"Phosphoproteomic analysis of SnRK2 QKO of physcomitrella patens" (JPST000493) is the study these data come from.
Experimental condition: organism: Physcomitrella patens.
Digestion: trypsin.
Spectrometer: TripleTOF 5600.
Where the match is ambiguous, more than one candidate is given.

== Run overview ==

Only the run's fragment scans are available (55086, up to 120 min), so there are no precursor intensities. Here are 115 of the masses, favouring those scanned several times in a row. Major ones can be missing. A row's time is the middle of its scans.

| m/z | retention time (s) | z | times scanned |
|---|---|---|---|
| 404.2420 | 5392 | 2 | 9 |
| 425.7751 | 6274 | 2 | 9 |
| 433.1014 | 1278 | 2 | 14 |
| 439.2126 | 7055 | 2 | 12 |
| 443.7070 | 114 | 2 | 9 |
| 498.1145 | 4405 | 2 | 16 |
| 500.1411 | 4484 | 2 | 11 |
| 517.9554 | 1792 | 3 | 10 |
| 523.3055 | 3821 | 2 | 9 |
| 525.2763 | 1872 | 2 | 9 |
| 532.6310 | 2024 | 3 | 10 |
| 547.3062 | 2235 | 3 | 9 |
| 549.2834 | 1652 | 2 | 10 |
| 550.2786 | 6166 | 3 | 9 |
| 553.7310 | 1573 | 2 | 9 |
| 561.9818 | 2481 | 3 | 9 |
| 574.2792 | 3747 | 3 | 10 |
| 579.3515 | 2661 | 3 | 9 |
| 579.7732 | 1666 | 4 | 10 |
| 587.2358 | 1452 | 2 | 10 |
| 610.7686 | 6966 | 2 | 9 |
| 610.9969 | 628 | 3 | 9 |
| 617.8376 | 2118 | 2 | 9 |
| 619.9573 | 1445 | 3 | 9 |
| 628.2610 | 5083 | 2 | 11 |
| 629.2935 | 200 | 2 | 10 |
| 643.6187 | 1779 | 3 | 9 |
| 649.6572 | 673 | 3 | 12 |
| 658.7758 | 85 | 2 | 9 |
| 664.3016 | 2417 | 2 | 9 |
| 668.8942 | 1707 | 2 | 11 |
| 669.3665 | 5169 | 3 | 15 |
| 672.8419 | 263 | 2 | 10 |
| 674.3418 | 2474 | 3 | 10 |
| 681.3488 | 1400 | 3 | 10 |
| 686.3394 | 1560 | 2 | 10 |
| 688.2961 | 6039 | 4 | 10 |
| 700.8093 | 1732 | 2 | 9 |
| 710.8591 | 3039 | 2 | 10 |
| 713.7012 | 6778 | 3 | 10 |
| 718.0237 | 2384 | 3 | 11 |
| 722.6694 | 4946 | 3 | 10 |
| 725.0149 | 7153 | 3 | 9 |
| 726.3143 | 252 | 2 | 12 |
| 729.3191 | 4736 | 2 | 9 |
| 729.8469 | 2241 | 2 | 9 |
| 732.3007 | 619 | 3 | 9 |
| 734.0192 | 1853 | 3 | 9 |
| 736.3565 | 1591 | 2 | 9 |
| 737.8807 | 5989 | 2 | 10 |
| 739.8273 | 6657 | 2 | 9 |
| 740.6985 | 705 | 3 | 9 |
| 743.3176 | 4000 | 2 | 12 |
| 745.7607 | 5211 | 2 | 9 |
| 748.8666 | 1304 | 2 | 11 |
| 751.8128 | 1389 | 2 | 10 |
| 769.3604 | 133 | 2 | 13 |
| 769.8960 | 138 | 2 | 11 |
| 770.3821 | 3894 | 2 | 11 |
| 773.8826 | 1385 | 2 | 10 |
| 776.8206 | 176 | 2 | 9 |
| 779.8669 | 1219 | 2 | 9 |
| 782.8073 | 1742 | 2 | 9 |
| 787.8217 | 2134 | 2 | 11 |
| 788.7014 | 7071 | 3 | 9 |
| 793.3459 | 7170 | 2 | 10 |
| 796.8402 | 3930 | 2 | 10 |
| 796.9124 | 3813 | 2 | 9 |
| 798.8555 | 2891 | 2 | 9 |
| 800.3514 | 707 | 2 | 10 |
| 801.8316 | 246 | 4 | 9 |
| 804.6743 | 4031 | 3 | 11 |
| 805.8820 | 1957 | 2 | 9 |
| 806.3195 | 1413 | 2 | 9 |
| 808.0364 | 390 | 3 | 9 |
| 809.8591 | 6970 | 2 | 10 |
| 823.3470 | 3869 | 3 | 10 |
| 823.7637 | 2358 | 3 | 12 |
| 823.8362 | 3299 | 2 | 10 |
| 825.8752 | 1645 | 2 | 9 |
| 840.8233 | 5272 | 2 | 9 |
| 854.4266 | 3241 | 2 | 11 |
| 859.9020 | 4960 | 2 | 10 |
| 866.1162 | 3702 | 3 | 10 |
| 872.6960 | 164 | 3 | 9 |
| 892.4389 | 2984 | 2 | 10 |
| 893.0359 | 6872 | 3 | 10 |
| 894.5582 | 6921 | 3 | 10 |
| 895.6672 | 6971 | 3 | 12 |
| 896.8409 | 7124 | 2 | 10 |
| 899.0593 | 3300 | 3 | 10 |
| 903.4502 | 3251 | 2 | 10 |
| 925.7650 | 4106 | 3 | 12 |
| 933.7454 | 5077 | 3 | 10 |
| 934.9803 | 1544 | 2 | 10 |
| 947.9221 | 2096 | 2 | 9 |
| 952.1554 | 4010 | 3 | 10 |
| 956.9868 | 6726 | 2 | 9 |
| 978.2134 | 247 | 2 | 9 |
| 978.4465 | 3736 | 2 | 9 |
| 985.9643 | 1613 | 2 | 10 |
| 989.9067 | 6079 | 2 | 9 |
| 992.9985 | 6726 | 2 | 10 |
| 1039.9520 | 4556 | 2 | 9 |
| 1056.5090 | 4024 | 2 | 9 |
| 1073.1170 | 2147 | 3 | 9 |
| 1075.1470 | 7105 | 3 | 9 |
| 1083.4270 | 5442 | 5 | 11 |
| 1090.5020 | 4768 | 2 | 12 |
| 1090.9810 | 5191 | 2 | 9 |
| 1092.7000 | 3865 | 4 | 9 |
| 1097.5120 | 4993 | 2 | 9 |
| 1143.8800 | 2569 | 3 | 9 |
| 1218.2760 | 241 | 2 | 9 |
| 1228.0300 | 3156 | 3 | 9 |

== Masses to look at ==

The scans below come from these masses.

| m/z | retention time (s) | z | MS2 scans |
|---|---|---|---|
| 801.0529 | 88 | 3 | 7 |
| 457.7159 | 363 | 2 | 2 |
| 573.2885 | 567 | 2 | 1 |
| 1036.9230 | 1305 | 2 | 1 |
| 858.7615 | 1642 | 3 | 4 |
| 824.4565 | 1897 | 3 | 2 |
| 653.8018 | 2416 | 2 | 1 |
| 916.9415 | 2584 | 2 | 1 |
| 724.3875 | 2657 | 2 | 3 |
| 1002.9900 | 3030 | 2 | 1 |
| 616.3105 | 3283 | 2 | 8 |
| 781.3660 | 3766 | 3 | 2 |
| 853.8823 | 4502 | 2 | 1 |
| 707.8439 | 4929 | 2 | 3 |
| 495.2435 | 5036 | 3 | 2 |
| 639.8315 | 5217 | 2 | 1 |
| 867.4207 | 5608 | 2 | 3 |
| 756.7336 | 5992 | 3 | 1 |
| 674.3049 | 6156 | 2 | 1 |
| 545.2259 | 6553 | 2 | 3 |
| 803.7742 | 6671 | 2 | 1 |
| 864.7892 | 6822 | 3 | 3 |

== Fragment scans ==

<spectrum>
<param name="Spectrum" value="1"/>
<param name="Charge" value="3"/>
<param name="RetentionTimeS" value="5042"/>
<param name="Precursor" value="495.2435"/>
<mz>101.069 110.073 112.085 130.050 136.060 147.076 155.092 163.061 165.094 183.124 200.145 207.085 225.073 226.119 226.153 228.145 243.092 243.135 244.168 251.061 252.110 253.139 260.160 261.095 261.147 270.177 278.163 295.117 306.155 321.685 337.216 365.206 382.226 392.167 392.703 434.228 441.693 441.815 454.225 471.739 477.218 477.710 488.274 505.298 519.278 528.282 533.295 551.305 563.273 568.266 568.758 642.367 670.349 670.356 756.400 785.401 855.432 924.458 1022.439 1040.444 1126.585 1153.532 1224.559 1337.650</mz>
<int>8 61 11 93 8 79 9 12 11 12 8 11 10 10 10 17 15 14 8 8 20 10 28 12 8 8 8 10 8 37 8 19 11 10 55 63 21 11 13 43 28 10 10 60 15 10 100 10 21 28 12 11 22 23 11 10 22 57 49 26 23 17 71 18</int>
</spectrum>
Interpreted peaks:
  147.076 y1
  260.160 y2
  228.145 b2
  365.206 b3
  441.693 b7²⁺
  477.218 b8²⁺
  1040.444 b9
  1153.532 b10
  1224.559 b11
  1337.650 b12
  130.050 y1-NH3
  243.135 y2-NH3
  434.228 b4-H3PO4
  533.295 b5-H3PO4
  670.356 b6-H3PO4
  392.703 b7-H3PO4²⁺
  855.432 b8-H3PO4
  1022.439 b9-H2O
  471.739 b9-H3PO4²⁺
  528.282 b10-H3PO4²⁺
  568.266 b10-H2O²⁺
  568.758 b10-NH3²⁺
  1126.585 b11-H3PO4
  252.110 internal HN
  110.073 imm(H)
Peptide: RAHS(+79.97)VHNASIALQ [99%]

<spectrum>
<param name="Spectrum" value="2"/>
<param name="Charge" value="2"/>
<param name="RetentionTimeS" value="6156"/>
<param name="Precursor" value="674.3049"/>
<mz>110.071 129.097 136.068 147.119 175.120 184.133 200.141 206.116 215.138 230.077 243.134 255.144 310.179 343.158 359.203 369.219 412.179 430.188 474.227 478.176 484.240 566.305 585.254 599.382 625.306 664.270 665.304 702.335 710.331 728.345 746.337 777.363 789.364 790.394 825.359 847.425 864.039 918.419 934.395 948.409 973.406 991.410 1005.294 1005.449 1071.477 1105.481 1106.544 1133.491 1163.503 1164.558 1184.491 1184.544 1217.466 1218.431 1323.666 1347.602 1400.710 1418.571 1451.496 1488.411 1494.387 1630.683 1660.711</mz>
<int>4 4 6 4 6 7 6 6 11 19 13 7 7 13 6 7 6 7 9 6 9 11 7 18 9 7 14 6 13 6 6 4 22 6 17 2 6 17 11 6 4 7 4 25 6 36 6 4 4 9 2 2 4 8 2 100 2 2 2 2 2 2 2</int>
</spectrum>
Interpreted peaks:
  175.120 y1
  359.203 y3
  474.227 y4
  702.335 y6
  789.364 y7
  918.419 y8
  1005.449 y9
  230.077 b2
  343.158 b3
  430.188 b4
  255.144 y2-NH3
  585.254 y5-H2O
  412.179 b4-H2O
  665.304 precursor-H2O²⁺
  1347.602 precursor
Peptide: DNLSESVEDSPR [99%]

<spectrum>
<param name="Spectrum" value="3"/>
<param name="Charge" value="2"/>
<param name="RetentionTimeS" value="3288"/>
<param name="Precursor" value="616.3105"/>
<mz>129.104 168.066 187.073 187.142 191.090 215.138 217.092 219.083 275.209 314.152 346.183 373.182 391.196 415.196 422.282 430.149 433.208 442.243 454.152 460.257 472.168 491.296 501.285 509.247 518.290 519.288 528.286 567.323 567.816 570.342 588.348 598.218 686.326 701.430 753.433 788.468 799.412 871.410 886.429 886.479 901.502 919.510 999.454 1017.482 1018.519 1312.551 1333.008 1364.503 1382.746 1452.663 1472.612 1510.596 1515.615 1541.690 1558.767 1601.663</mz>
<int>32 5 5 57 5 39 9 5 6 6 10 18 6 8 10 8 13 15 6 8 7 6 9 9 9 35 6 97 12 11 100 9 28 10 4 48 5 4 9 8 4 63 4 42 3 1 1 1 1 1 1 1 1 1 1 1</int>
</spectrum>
Interpreted peaks:
  275.209 y2
  422.282 y3
  686.326 y5
  799.412 y6
  886.429 y7
  1017.482 y8
  509.247 y8²⁺
  215.138 b2
  346.183 b3
  433.208 b4
  129.104 y1-H2O
  491.296 y4-H3PO4
  588.348 y5-H3PO4
  701.430 y6-H3PO4
  788.468 y7-H3PO4
  919.510 y8-H3PO4
  999.454 y8-H2O
  460.257 y8-H3PO4²⁺
  415.196 b4-H2O
  528.286 b5-H2O
  187.142 a2
  567.323 precursor-H3PO4²⁺
Peptide: TLMSIPS(+79.97)FKK [99%]

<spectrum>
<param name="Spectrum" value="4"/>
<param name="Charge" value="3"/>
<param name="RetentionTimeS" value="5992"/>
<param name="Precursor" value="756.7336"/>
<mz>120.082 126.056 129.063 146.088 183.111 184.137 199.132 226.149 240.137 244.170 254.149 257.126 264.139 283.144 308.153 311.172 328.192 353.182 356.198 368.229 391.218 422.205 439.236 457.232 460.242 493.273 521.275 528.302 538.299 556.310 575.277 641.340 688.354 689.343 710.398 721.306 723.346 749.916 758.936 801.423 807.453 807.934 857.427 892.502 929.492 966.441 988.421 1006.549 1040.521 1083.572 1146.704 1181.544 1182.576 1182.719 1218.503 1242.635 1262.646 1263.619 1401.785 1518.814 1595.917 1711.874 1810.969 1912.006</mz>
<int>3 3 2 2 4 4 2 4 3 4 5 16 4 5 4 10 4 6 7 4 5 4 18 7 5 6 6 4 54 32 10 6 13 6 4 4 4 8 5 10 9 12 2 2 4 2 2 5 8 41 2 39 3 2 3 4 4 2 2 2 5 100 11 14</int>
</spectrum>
Interpreted peaks:
  723.346 y6
  1262.646 y12
  1711.874 y17
  1810.969 y18
  1912.006 y19
  257.126 b3
  356.198 b4
  457.232 b5
  556.310 b6
  710.398 y15-H3PO4²⁺
  758.936 y16-H3PO4²⁺
  807.453 y17-H3PO4²⁺
  439.236 b5-H2O
  538.299 b6-H2O
  240.137 internal APA
  311.172 internal APAA
  353.182 internal PPSA
  521.275 internal PPSAPA
Peptide: AGQVTVPPPSAPAAATKPSS(+79.97)PKK isolated at M+1 [65%] / AGQVTVPPPSAPAAATKPS(+79.97)SPKK isolated at M+1 [20%]
These differ only in where the modification sits.

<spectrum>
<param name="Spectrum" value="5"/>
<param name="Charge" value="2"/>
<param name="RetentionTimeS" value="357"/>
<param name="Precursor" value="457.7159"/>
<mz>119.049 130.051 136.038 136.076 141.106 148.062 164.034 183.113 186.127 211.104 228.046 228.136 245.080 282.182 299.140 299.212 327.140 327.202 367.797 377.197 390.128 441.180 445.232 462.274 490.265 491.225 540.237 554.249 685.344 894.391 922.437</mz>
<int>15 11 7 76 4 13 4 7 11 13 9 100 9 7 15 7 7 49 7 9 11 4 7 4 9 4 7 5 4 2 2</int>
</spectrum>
Interpreted peaks:
  148.062 y1
  228.136 b2
  327.202 b3
  490.265 b4
  130.051 y1-H2O
  245.080 y2-NH3
  211.104 b2-NH3
  299.212 a3
  462.274 a4
  441.180 internal YYN
  136.076 imm(Y)
Peptide: INVYYNE [75%] / LNVYYNE [15%]
Leucine and isoleucine cannot be told apart here.

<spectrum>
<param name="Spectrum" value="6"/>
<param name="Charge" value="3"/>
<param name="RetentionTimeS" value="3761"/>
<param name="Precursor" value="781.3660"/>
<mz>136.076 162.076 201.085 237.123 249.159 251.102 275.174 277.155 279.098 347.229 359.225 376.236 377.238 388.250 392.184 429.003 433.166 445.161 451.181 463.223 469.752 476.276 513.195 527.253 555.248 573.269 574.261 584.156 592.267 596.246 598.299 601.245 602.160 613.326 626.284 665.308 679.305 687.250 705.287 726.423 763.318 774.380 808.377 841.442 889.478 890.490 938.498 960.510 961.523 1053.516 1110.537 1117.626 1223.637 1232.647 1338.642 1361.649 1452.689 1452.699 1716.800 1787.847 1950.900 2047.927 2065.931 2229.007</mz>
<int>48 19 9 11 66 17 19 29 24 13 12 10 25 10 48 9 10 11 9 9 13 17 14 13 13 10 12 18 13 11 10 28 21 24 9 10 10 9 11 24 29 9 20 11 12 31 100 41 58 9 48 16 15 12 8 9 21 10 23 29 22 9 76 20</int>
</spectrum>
Interpreted peaks:
  347.229 y3
  476.276 y4
  613.326 y5
  726.423 y6
  841.442 y7
  938.498 y8
  469.752 y8²⁺
  1053.516 y9
  1110.537 y10
  1223.637 y11
  1338.642 y12
  1452.699 y13
  808.377 y14²⁺
  1716.800 y15
  1787.847 y16
  1950.900 y17
  2065.931 y18
  2229.007 y19
  277.155 b2
  392.184 b3
  555.248 b4
  626.284 b5
  2047.927 y18-H2O
  249.159 a2
  527.253 a4
  251.102 internal YD-CO
  279.098 internal YD
  451.181 internal DYAT
  513.195 internal YDYA
  679.305 internal PDLHES
  136.076 imm(Y)
Peptide: IYDYATYNDLGDPDLHESLK [99%]
Probably co-isolated: AEEDGVAC(+57.02)VELLAGK [z=2] - b2 201.085, y3 275.174, b4 445.161, b6 601.245, y8 889.478

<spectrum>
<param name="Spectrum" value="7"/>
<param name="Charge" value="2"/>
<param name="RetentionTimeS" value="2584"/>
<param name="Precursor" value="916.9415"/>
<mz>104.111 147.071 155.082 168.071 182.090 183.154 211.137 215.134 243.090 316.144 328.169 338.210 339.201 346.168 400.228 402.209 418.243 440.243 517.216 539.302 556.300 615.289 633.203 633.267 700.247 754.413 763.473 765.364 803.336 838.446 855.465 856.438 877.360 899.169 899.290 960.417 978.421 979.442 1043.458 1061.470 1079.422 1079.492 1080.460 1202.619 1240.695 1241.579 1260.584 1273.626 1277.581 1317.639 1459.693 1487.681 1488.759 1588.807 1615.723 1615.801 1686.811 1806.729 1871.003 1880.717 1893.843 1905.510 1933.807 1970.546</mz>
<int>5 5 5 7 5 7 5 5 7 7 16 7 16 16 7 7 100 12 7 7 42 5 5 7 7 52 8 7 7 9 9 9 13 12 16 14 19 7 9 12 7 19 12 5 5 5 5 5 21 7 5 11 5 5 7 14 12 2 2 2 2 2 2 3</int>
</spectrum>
Interpreted peaks:
  346.168 y3
  556.300 y5
  754.413 y7
  855.465 y8
  978.421 b8
  1079.492 b9
  1277.581 b11
  1615.801 b14
  1686.811 b15
  838.446 y8-NH3
  960.417 b8-H2O
  1061.470 b9-H2O
  339.201 internal PIQ
Peptide: DVTFHNYTTPTPIQAQ [80%]

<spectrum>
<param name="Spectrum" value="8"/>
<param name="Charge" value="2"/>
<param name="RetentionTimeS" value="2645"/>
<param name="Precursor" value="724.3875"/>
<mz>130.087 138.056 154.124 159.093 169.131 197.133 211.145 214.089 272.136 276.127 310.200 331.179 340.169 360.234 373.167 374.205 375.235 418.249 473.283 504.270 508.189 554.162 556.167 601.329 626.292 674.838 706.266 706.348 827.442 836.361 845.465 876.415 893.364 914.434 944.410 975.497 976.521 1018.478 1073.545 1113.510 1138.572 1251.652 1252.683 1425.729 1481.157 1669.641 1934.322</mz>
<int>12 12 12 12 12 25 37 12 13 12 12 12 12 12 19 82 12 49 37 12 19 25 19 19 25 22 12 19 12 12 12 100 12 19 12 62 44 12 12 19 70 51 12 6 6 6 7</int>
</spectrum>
Interpreted peaks:
  504.270 y4
  876.415 y8
  975.497 y9
  1138.572 y10
  1251.652 y11
  473.283 b4
  1073.545 b10
  130.087 y1-NH3
  169.131 a2
Peptide: VPLYVGSVEEVEK [99%]

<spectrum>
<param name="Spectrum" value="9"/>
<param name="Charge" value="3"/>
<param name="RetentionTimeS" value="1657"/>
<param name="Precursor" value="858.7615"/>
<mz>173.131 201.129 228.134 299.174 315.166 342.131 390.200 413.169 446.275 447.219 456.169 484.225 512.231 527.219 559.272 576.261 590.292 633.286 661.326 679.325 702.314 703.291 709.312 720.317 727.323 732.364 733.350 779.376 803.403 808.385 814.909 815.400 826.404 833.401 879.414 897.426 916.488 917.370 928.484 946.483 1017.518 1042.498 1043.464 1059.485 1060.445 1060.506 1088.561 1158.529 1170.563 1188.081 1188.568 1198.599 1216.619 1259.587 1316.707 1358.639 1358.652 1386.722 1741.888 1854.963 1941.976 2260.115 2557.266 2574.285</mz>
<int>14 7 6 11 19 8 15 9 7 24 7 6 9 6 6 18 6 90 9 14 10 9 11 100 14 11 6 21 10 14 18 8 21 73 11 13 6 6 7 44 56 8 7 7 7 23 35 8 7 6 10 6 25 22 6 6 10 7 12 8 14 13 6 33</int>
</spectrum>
Interpreted peaks:
  390.200 y3
  447.219 y4
  576.261 y5
  633.286 y6
  720.317 y7
  833.401 y8
  946.483 y9
  1017.518 y10
  1088.561 y11
  1216.619 y12
  1386.722 y14
  2260.115 y23
  315.166 b3
  727.323 b7
  826.404 b8
  897.426 b9
  1060.506 b10
  1188.568 b12
  1259.587 b13
  1358.652 b14
  1741.888 b18
  1854.963 b19
  1941.976 b20
  702.314 y7-H2O
  703.291 y7-NH3
  815.400 y8-H2O
  928.484 y9-H2O
  1198.599 y12-H2O
  709.312 b7-H2O
  808.385 b8-H2O
  879.414 b9-H2O
  1042.498 b10-H2O
  1043.464 b10-NH3
  1170.563 b12-H2O
  173.131 a2
  2574.285 precursor
  228.134 internal IN
  299.174 internal AVQ
  342.131 internal PDE
  413.169 internal PDEA
Peptide: SINPDEAVAYGAAVQAAILSGEGNEK [90%] / SINPDEAVAYGAAVQAAILSGEGDQK [5%]
The evidence is split between these peptides.

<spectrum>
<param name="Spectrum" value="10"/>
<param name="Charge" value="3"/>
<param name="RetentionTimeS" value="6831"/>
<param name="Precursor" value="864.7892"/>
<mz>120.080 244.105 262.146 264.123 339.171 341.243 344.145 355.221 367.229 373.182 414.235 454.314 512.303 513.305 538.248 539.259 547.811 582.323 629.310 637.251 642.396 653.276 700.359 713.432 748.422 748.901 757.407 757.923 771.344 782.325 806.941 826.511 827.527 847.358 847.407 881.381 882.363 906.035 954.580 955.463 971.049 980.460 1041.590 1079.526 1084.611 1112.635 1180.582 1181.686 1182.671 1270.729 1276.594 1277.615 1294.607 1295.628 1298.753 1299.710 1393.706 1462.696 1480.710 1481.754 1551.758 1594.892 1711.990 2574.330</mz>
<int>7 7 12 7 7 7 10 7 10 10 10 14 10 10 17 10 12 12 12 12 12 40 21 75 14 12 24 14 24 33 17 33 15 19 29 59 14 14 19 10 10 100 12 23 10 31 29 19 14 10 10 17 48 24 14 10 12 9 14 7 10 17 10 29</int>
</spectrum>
Interpreted peaks:
  538.248 y4
  653.276 y5
  782.325 y6
  881.381 y7
  980.460 y8
  1079.526 y9
  1180.582 y10
  1294.607 y11
  1393.706 y12
  1480.710 y13
  1551.758 y14
  454.314 b4
  642.396 b6
  713.432 b7
  826.511 b8
  954.580 b9
  1041.590 b10
  1112.635 b11
  1298.753 b13
  757.407 b15²⁺
  806.941 b16²⁺
  1711.990 b17
  906.035 b18²⁺
  1276.594 y11-H2O
  1462.696 y13-H2O
  512.303 b10-H2O²⁺
  547.811 b11-H2O²⁺
  1181.686 b12-H2O
  1182.671 b12-NH3
  748.422 b15-H2O²⁺
  748.901 b15-NH3²⁺
  1594.892 b16-H2O
  344.145 internal VED
  414.235 internal TALQ
  120.080 imm(F)
Peptide: RLAISTALQSASVNTVVVEDFEDK [99%]

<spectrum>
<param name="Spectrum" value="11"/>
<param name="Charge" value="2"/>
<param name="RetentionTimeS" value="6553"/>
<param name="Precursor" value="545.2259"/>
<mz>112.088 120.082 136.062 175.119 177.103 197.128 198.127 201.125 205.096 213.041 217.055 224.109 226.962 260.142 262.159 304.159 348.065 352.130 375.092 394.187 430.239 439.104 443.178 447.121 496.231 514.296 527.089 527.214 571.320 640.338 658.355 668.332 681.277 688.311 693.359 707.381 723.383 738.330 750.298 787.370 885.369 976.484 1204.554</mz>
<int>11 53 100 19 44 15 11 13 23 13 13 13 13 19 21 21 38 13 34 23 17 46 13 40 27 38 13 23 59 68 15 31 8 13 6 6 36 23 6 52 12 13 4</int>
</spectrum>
Interpreted peaks:
  175.119 y1
  304.159 y2
  514.296 y4
  571.320 y5
  738.330 y6
  885.369 y7
  443.178 y7²⁺
  205.096 b2
  352.130 b3
  640.338 y6-H3PO4
  787.370 y7-H3PO4
  394.187 y7-H3PO4²⁺
  688.311 b7-H3PO4
  177.103 a2
  496.231 precursor-H3PO4²⁺
  112.088 imm(R-NH3)
  120.082 imm(F)
Peptide: GFM(+15.99)S(+79.97)GPIER [50%] / GFM(+15.99)S(+79.97)GPLER [50%]
Leucine and isoleucine cannot be told apart here.

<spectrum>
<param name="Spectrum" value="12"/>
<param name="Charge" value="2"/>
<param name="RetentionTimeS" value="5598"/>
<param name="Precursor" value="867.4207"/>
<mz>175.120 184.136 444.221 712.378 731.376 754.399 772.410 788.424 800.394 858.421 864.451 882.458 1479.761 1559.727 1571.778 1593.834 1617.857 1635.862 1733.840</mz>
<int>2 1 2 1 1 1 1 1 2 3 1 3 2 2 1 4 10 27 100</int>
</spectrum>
Interpreted peaks:
  175.120 y1
  444.221 b4
  882.458 b8
  1559.727 b14
  754.399 y7-H3PO4
  864.451 b8-H2O
  731.376 b14-H3PO4²⁺
  858.421 precursor-H2O²⁺
  1733.840 precursor
Peptide: SAERPILDRPT(+79.97)GADR [40%] / S(+79.97)AERPILDRPTGADR [20%]
These differ only in where the modification sits.

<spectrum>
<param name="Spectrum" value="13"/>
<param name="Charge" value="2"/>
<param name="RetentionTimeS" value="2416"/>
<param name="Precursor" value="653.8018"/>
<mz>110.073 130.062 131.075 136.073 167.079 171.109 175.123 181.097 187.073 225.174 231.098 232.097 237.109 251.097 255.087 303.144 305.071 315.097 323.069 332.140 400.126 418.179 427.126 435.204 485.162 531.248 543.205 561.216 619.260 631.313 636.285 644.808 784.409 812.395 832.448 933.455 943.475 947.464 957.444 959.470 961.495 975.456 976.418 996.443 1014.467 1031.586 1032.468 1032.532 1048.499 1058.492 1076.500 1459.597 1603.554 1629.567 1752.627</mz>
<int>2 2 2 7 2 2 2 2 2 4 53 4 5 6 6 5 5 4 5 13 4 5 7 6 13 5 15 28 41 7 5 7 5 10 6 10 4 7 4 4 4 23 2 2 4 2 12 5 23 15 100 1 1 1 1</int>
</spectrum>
Interpreted peaks:
  231.098 y2
  332.140 y3
  435.204 b3
  812.395 b6
  975.456 b7
  1076.500 b8
  418.179 b3-NH3
  531.248 b4-NH3
  631.313 b5-H2O
  957.444 b7-H2O
  1058.492 b8-H2O
  947.464 a7
  644.808 precursor-H2O²⁺
  136.073 imm(Y)
Peptide: DYRLTYYTPD [70%]

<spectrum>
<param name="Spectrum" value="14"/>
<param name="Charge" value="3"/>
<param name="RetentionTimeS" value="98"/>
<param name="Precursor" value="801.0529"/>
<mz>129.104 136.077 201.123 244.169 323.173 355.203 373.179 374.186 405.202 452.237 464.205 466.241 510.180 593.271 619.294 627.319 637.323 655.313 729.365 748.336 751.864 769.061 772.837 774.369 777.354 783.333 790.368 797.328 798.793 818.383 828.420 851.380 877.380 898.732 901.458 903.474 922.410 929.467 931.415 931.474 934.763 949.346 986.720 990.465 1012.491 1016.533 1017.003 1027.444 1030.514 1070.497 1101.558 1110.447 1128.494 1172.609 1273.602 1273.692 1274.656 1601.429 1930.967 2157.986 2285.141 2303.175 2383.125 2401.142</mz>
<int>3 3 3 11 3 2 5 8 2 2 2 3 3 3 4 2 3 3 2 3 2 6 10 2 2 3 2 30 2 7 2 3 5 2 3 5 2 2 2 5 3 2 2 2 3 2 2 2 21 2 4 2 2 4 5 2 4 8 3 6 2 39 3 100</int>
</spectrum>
Interpreted peaks:
  244.169 y2
  1027.444 y8
  1128.494 y9
  593.271 b5
  818.383 b7
  931.474 b8
  466.241 b8²⁺
  1030.514 b9
  637.323 b12²⁺
  2157.986 b19
  129.104 y1-H2O
  355.203 y3-H2O
  828.420 y7-H3PO4
  929.467 y8-H3PO4
  1101.558 y10-H3PO4
  1172.609 y11-H3PO4
  729.365 b14-H2O²⁺
  901.458 b17-H3PO4²⁺
  1930.967 b18-H3PO4
  1070.497 b19-H2O²⁺
  903.474 a8
  2401.142 precursor
  136.077 imm(Y)
Peptide: YSGREPQLVTAATTTRS(+79.97)EEPK [65%] / YSGREPQLVTAATTT(+79.97)RSEEPK [30%] / YSGREPQLVTAATT(+79.97)TRSEEPK [5%]
These differ only in where the modification sits.

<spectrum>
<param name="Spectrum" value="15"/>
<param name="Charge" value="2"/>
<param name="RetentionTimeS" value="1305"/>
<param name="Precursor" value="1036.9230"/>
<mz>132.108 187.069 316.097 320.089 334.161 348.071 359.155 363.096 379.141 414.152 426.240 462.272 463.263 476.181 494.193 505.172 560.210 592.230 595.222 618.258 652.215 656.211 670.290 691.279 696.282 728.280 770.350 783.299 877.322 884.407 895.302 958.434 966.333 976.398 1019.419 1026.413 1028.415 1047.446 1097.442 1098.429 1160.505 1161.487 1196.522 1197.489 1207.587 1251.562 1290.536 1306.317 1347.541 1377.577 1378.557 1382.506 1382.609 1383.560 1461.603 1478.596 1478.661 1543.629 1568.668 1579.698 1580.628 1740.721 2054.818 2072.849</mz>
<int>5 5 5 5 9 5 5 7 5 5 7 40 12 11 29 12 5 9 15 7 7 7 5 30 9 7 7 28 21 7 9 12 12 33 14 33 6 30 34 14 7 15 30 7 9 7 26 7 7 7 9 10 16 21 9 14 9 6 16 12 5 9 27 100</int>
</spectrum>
Interpreted peaks:
  334.161 y3
  494.193 y4
  696.282 y6
  1026.413 y9
  1097.442 y10
  1196.522 y11
  1568.668 y15
  1740.721 y17
  505.172 b5
  691.279 b7
  877.322 b9
  976.398 b10
  1047.446 b11
  1161.487 b12
  1290.536 b13
  1377.577 b14
  1478.596 b15
  476.181 y4-H2O
  316.097 b3-NH3
  1461.603 b15-NH3
  1028.415 precursor-NH3²⁺
  2072.849 precursor
  320.089 internal M(+15.99)GD
  359.155 internal GDSV
  363.096 internal C(+57.02)SD
Peptide: GQM(+15.99)GDSVGEVANESTTC(+57.02)SDL [99%]

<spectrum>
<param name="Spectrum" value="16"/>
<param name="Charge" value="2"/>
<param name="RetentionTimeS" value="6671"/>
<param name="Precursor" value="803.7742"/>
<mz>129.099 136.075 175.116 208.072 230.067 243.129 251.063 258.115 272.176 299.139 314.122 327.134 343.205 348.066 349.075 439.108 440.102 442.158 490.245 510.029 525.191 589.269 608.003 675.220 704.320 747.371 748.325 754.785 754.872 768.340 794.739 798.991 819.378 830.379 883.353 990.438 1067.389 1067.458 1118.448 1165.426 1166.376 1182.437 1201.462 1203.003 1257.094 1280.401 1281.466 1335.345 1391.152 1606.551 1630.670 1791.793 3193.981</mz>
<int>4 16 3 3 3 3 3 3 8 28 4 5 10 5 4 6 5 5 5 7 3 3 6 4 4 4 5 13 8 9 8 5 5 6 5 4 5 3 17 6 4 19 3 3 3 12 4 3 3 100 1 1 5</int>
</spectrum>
Interpreted peaks:
  175.116 y1
  272.176 y2
  343.205 y3
  490.245 y4
  768.340 y6
  883.353 y7
  1280.401 y10
  327.134 b2
  442.158 b3
  1335.345 b10
  1067.389 y9-H3PO4
  1182.437 y10-H3PO4
  1166.376 b9-H3PO4
  299.139 a2
  754.785 precursor-H3PO4²⁺
  136.075 imm(Y)
Peptide: YYDS(+79.97)DDDYM(+15.99)APR [99%]

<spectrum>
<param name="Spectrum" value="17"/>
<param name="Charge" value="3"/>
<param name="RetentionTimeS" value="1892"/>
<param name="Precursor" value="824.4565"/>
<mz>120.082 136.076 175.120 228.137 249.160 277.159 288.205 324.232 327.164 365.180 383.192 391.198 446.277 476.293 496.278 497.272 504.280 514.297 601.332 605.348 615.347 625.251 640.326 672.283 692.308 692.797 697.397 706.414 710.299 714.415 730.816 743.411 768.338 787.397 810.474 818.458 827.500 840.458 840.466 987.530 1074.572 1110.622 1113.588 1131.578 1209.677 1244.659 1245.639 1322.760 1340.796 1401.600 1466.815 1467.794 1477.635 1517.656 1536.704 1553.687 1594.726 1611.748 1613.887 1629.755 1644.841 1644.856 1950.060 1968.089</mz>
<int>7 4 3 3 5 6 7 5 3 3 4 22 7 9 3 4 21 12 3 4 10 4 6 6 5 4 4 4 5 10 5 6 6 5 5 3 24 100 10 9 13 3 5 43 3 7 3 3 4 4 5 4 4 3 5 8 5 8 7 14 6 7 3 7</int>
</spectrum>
Interpreted peaks:
  175.120 y1
  288.205 y2
  514.297 y4
  615.347 y5
  743.411 y6
  840.458 y7
  987.530 y8
  1074.572 y9
  1131.578 y10
  1244.659 y11
  1644.856 y15
  1968.089 y18
  277.159 b2
  391.198 b3
  504.280 b4
  601.332 b5
  714.415 b6
  827.500 b7
  1340.796 b12
  496.278 y4-H2O
  497.272 y4-NH3
  1113.588 y10-H2O
  1950.060 y18-H2O
  697.397 b6-NH3
  810.474 b7-NH3
  1209.677 b11-H2O
  1322.760 b12-H2O
  1466.815 b14-H2O
  1467.794 b14-NH3
  1613.887 b15-H2O
  249.160 a2
  818.458 precursor-H2O³⁺
  228.137 internal LN
  327.164 internal PQT
  120.082 imm(F)
  136.076 imm(Y)
Peptide: YLNLPILPTTTIGSFPQTPELR [99%]

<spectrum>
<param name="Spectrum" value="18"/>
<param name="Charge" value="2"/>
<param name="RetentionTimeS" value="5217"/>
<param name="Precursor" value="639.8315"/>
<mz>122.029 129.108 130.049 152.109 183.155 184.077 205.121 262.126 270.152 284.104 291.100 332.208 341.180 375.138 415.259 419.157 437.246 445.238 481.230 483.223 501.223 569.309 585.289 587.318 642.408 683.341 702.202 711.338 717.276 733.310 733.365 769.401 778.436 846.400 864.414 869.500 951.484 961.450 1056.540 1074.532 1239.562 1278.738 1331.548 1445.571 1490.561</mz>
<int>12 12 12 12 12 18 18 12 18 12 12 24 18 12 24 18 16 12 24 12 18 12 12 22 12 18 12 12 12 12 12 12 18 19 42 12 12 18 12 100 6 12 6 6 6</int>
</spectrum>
Interpreted peaks:
  205.121 y2
  415.259 y4
  778.436 y7
  501.223 b6
  864.414 b9
  961.450 b10
  1074.532 b11
  483.223 b6-H2O
  683.341 b8-H2O
  846.400 b9-H2O
  1056.540 b11-H2O
Peptide: SGGLGELSYPIVS [50%]

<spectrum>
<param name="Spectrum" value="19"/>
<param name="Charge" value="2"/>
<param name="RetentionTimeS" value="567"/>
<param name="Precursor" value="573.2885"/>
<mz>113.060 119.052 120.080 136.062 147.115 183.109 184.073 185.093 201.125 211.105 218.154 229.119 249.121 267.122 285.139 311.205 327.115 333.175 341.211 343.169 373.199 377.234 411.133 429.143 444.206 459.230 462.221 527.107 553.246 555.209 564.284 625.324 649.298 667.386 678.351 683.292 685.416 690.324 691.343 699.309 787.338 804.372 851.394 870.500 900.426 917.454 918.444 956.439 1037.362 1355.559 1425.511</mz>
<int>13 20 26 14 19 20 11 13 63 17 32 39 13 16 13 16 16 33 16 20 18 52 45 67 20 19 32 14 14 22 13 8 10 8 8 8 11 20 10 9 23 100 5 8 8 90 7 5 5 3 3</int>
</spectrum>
Interpreted peaks:
  147.115 y1
  218.154 y2
  333.175 y3
  462.221 y4
  690.324 y6
  804.372 y7
  917.454 y8
  459.230 y8²⁺
  229.119 b2
  444.206 y4-H2O
  787.338 y7-NH3
  900.426 y8-NH3
  211.105 b2-H2O
  201.125 a2
  564.284 precursor-H2O²⁺
Peptide: EVLNDLEDAK [99%]

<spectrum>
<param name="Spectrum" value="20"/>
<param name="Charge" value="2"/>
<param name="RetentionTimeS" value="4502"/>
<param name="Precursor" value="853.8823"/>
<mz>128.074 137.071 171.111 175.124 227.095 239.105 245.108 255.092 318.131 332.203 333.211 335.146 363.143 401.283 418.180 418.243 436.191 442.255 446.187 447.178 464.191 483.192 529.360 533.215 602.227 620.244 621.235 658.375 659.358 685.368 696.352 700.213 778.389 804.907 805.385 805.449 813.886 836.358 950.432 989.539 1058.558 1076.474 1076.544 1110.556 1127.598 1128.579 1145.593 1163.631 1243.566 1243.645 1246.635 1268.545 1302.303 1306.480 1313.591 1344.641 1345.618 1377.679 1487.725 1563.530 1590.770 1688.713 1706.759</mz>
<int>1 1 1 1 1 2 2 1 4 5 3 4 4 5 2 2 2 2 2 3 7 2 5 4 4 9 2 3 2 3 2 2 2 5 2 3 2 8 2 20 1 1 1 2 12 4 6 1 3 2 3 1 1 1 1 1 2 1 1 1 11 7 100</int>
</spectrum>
Interpreted peaks:
  401.283 y3
  805.449 y6
  989.539 y8
  1243.566 y10
  1344.641 y11
  363.143 b3
  464.191 b4
  1306.480 b11
  1058.558 y9-H3PO4
  1145.593 y10-H3PO4
  1246.635 y11-H3PO4
  533.215 b5-H2O
  620.244 b6-H3PO4
  700.213 b6-H2O
  335.146 a3
  436.191 a4
  804.907 precursor-H3PO4²⁺
  1706.759 precursor
Peptide: (-17.03)-QNHTSS(+79.97)PSFEQLIR [80%] / (-17.03)-QNHTS(+79.97)SPSFEQLIR [10%]
These differ only in where the modification sits.

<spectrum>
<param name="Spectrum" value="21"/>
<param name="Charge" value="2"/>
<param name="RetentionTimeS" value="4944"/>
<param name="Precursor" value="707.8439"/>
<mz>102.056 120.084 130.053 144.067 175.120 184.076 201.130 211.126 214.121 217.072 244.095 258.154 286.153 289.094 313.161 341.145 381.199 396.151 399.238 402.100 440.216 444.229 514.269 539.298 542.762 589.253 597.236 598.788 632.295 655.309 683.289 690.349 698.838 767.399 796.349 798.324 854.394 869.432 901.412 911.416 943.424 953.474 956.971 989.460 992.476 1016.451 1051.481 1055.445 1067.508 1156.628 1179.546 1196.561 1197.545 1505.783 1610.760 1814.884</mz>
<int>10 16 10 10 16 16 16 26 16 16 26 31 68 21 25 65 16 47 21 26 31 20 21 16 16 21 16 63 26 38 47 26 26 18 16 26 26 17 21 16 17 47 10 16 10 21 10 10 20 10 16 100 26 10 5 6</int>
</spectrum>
Interpreted peaks:
  901.412 y8
  1016.451 y9
  286.153 b2
  399.238 b3
  514.269 b4
  854.394 b7
  953.474 b8
  1067.508 b9
  1196.561 b10
  1179.546 b10-NH3
  698.838 precursor-H2O²⁺
  341.145 internal PNE
  102.056 imm(E)
Peptide: VWLDPNEVNEIS [99%]

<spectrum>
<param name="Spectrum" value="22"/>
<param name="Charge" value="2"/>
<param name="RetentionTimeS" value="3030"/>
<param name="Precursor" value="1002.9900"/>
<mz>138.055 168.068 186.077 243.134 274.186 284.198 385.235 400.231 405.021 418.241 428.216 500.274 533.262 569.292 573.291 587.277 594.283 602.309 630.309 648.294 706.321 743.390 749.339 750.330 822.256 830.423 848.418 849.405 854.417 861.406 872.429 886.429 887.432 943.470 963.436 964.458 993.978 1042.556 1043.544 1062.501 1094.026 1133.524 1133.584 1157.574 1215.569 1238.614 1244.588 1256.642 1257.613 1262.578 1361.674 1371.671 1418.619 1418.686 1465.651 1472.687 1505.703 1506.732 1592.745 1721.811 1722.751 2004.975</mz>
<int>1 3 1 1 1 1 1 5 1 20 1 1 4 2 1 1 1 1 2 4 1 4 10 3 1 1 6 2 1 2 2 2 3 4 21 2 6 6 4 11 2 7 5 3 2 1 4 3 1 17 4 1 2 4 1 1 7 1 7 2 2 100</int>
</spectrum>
Interpreted peaks:
  274.186 y2
  418.241 y4
  533.262 y5
  648.294 y6
  749.339 y7
  848.418 y8
  963.436 y9
  1062.501 y10
  1133.524 y11
  1262.578 y12
  1361.674 y13
  1418.686 y14
  1505.703 y15
  1592.745 y16
  1721.811 y17
  861.406 y17²⁺
  284.198 b3
  500.274 b5
  743.390 b8
  872.429 b9
  943.470 b10
  1042.556 b11
  1157.574 b12
  1256.642 b13
  1472.687 b15
  400.231 y4-H2O
  1244.588 y12-H2O
  569.292 b6-H2O
  854.417 b9-H2O
  1238.614 b13-H2O
  993.978 precursor-H2O²⁺
  2004.975 precursor
  243.134 internal IE
Peptide: GIIESSGVEAVDVTDDGSVR [99%]

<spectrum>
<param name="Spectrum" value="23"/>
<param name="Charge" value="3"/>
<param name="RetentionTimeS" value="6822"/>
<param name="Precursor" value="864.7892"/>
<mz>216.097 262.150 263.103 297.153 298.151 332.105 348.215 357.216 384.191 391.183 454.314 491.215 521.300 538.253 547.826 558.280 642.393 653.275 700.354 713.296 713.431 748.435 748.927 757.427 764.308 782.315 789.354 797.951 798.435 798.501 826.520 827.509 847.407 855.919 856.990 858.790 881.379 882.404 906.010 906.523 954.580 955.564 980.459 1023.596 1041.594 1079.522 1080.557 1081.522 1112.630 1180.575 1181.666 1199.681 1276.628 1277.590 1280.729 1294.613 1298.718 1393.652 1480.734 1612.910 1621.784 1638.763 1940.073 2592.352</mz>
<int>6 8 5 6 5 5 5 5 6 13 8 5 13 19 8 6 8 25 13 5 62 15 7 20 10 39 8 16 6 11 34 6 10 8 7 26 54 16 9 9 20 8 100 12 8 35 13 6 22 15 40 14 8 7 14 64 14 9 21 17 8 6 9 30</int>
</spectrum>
Same precursor as scan 10 and at about the same time. Shared peaks include scan 10's y5, y6, y7, y8, y9, y10, y11 and y13.
Interpreted peaks:
  391.183 y3
  538.253 y4
  653.275 y5
  782.315 y6
  881.379 y7
  980.459 y8
  1079.522 y9
  1180.575 y10
  1294.613 y11
  1480.734 y13
  1638.763 y15
  454.314 b4
  642.393 b6
  713.431 b7
  357.216 b7²⁺
  826.520 b8
  954.580 b9
  1041.594 b10
  521.300 b10²⁺
  1112.630 b11
  1199.681 b12
  1298.718 b13
  757.427 b15²⁺
  1612.910 b16
  906.010 b18²⁺
  1940.073 b19
  764.308 y6-H2O
  1276.628 y11-H2O
  1277.590 y11-NH3
  1621.784 y15-NH3
  348.215 b7-H2O²⁺
  1023.596 b10-H2O
  547.826 b11-H2O²⁺
  1181.666 b12-H2O
  1280.729 b13-H2O
  797.951 b16-H2O²⁺
  798.435 b16-NH3²⁺
  858.790 precursor-H2O³⁺
  2592.352 precursor
  216.097 internal QS
  263.103 internal DF
  491.215 internal VEDF
Peptide: RLAISTALQSASVNTVVVEDFEDK [99%]

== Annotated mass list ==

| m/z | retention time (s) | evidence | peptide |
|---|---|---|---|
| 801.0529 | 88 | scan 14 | YSGREPQLVTAATTTRS(+79.97)EEPK (site uncertain) |
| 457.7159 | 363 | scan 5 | INVYYNE (I or L uncertain) |
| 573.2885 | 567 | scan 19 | EVLNDLEDAK |
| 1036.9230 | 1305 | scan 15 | GQM(+15.99)GDSVGEVANESTTC(+57.02)SDL |
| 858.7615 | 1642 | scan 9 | SINPDEAVAYGAAVQAAILSGEGNEK |
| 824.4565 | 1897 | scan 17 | YLNLPILPTTTIGSFPQTPELR |
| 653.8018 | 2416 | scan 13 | DYRLTYYTPD (uncertain) |
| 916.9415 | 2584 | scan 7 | DVTFHNYTTPTPIQAQ (uncertain) |
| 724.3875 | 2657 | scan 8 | VPLYVGSVEEVEK |
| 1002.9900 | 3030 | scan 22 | GIIESSGVEAVDVTDDGSVR |
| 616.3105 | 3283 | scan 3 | TLMSIPS(+79.97)FKK |
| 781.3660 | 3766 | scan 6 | IYDYATYNDLGDPDLHESLK |
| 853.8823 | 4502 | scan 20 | (-17.03)-QNHTSS(+79.97)PSFEQLIR (site uncertain) |
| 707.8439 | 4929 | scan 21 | VWLDPNEVNEIS |
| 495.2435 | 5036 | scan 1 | RAHS(+79.97)VHNASIALQ |
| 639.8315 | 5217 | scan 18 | SGGLGELSYPIVS (uncertain) |
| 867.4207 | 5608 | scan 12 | SAERPILDRPT(+79.97)GADR (only a guess) |
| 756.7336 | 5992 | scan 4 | AGQVTVPPPSAPAAATKPSS(+79.97)PKK isolated at M+1 (site uncertain) |
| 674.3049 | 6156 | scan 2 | DNLSESVEDSPR |
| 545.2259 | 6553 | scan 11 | GFM(+15.99)S(+79.97)GPIER (I or L uncertain) |
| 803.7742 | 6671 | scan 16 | YYDS(+79.97)DDDYM(+15.99)APR |
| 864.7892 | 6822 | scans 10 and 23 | RLAISTALQSASVNTVVVEDFEDK |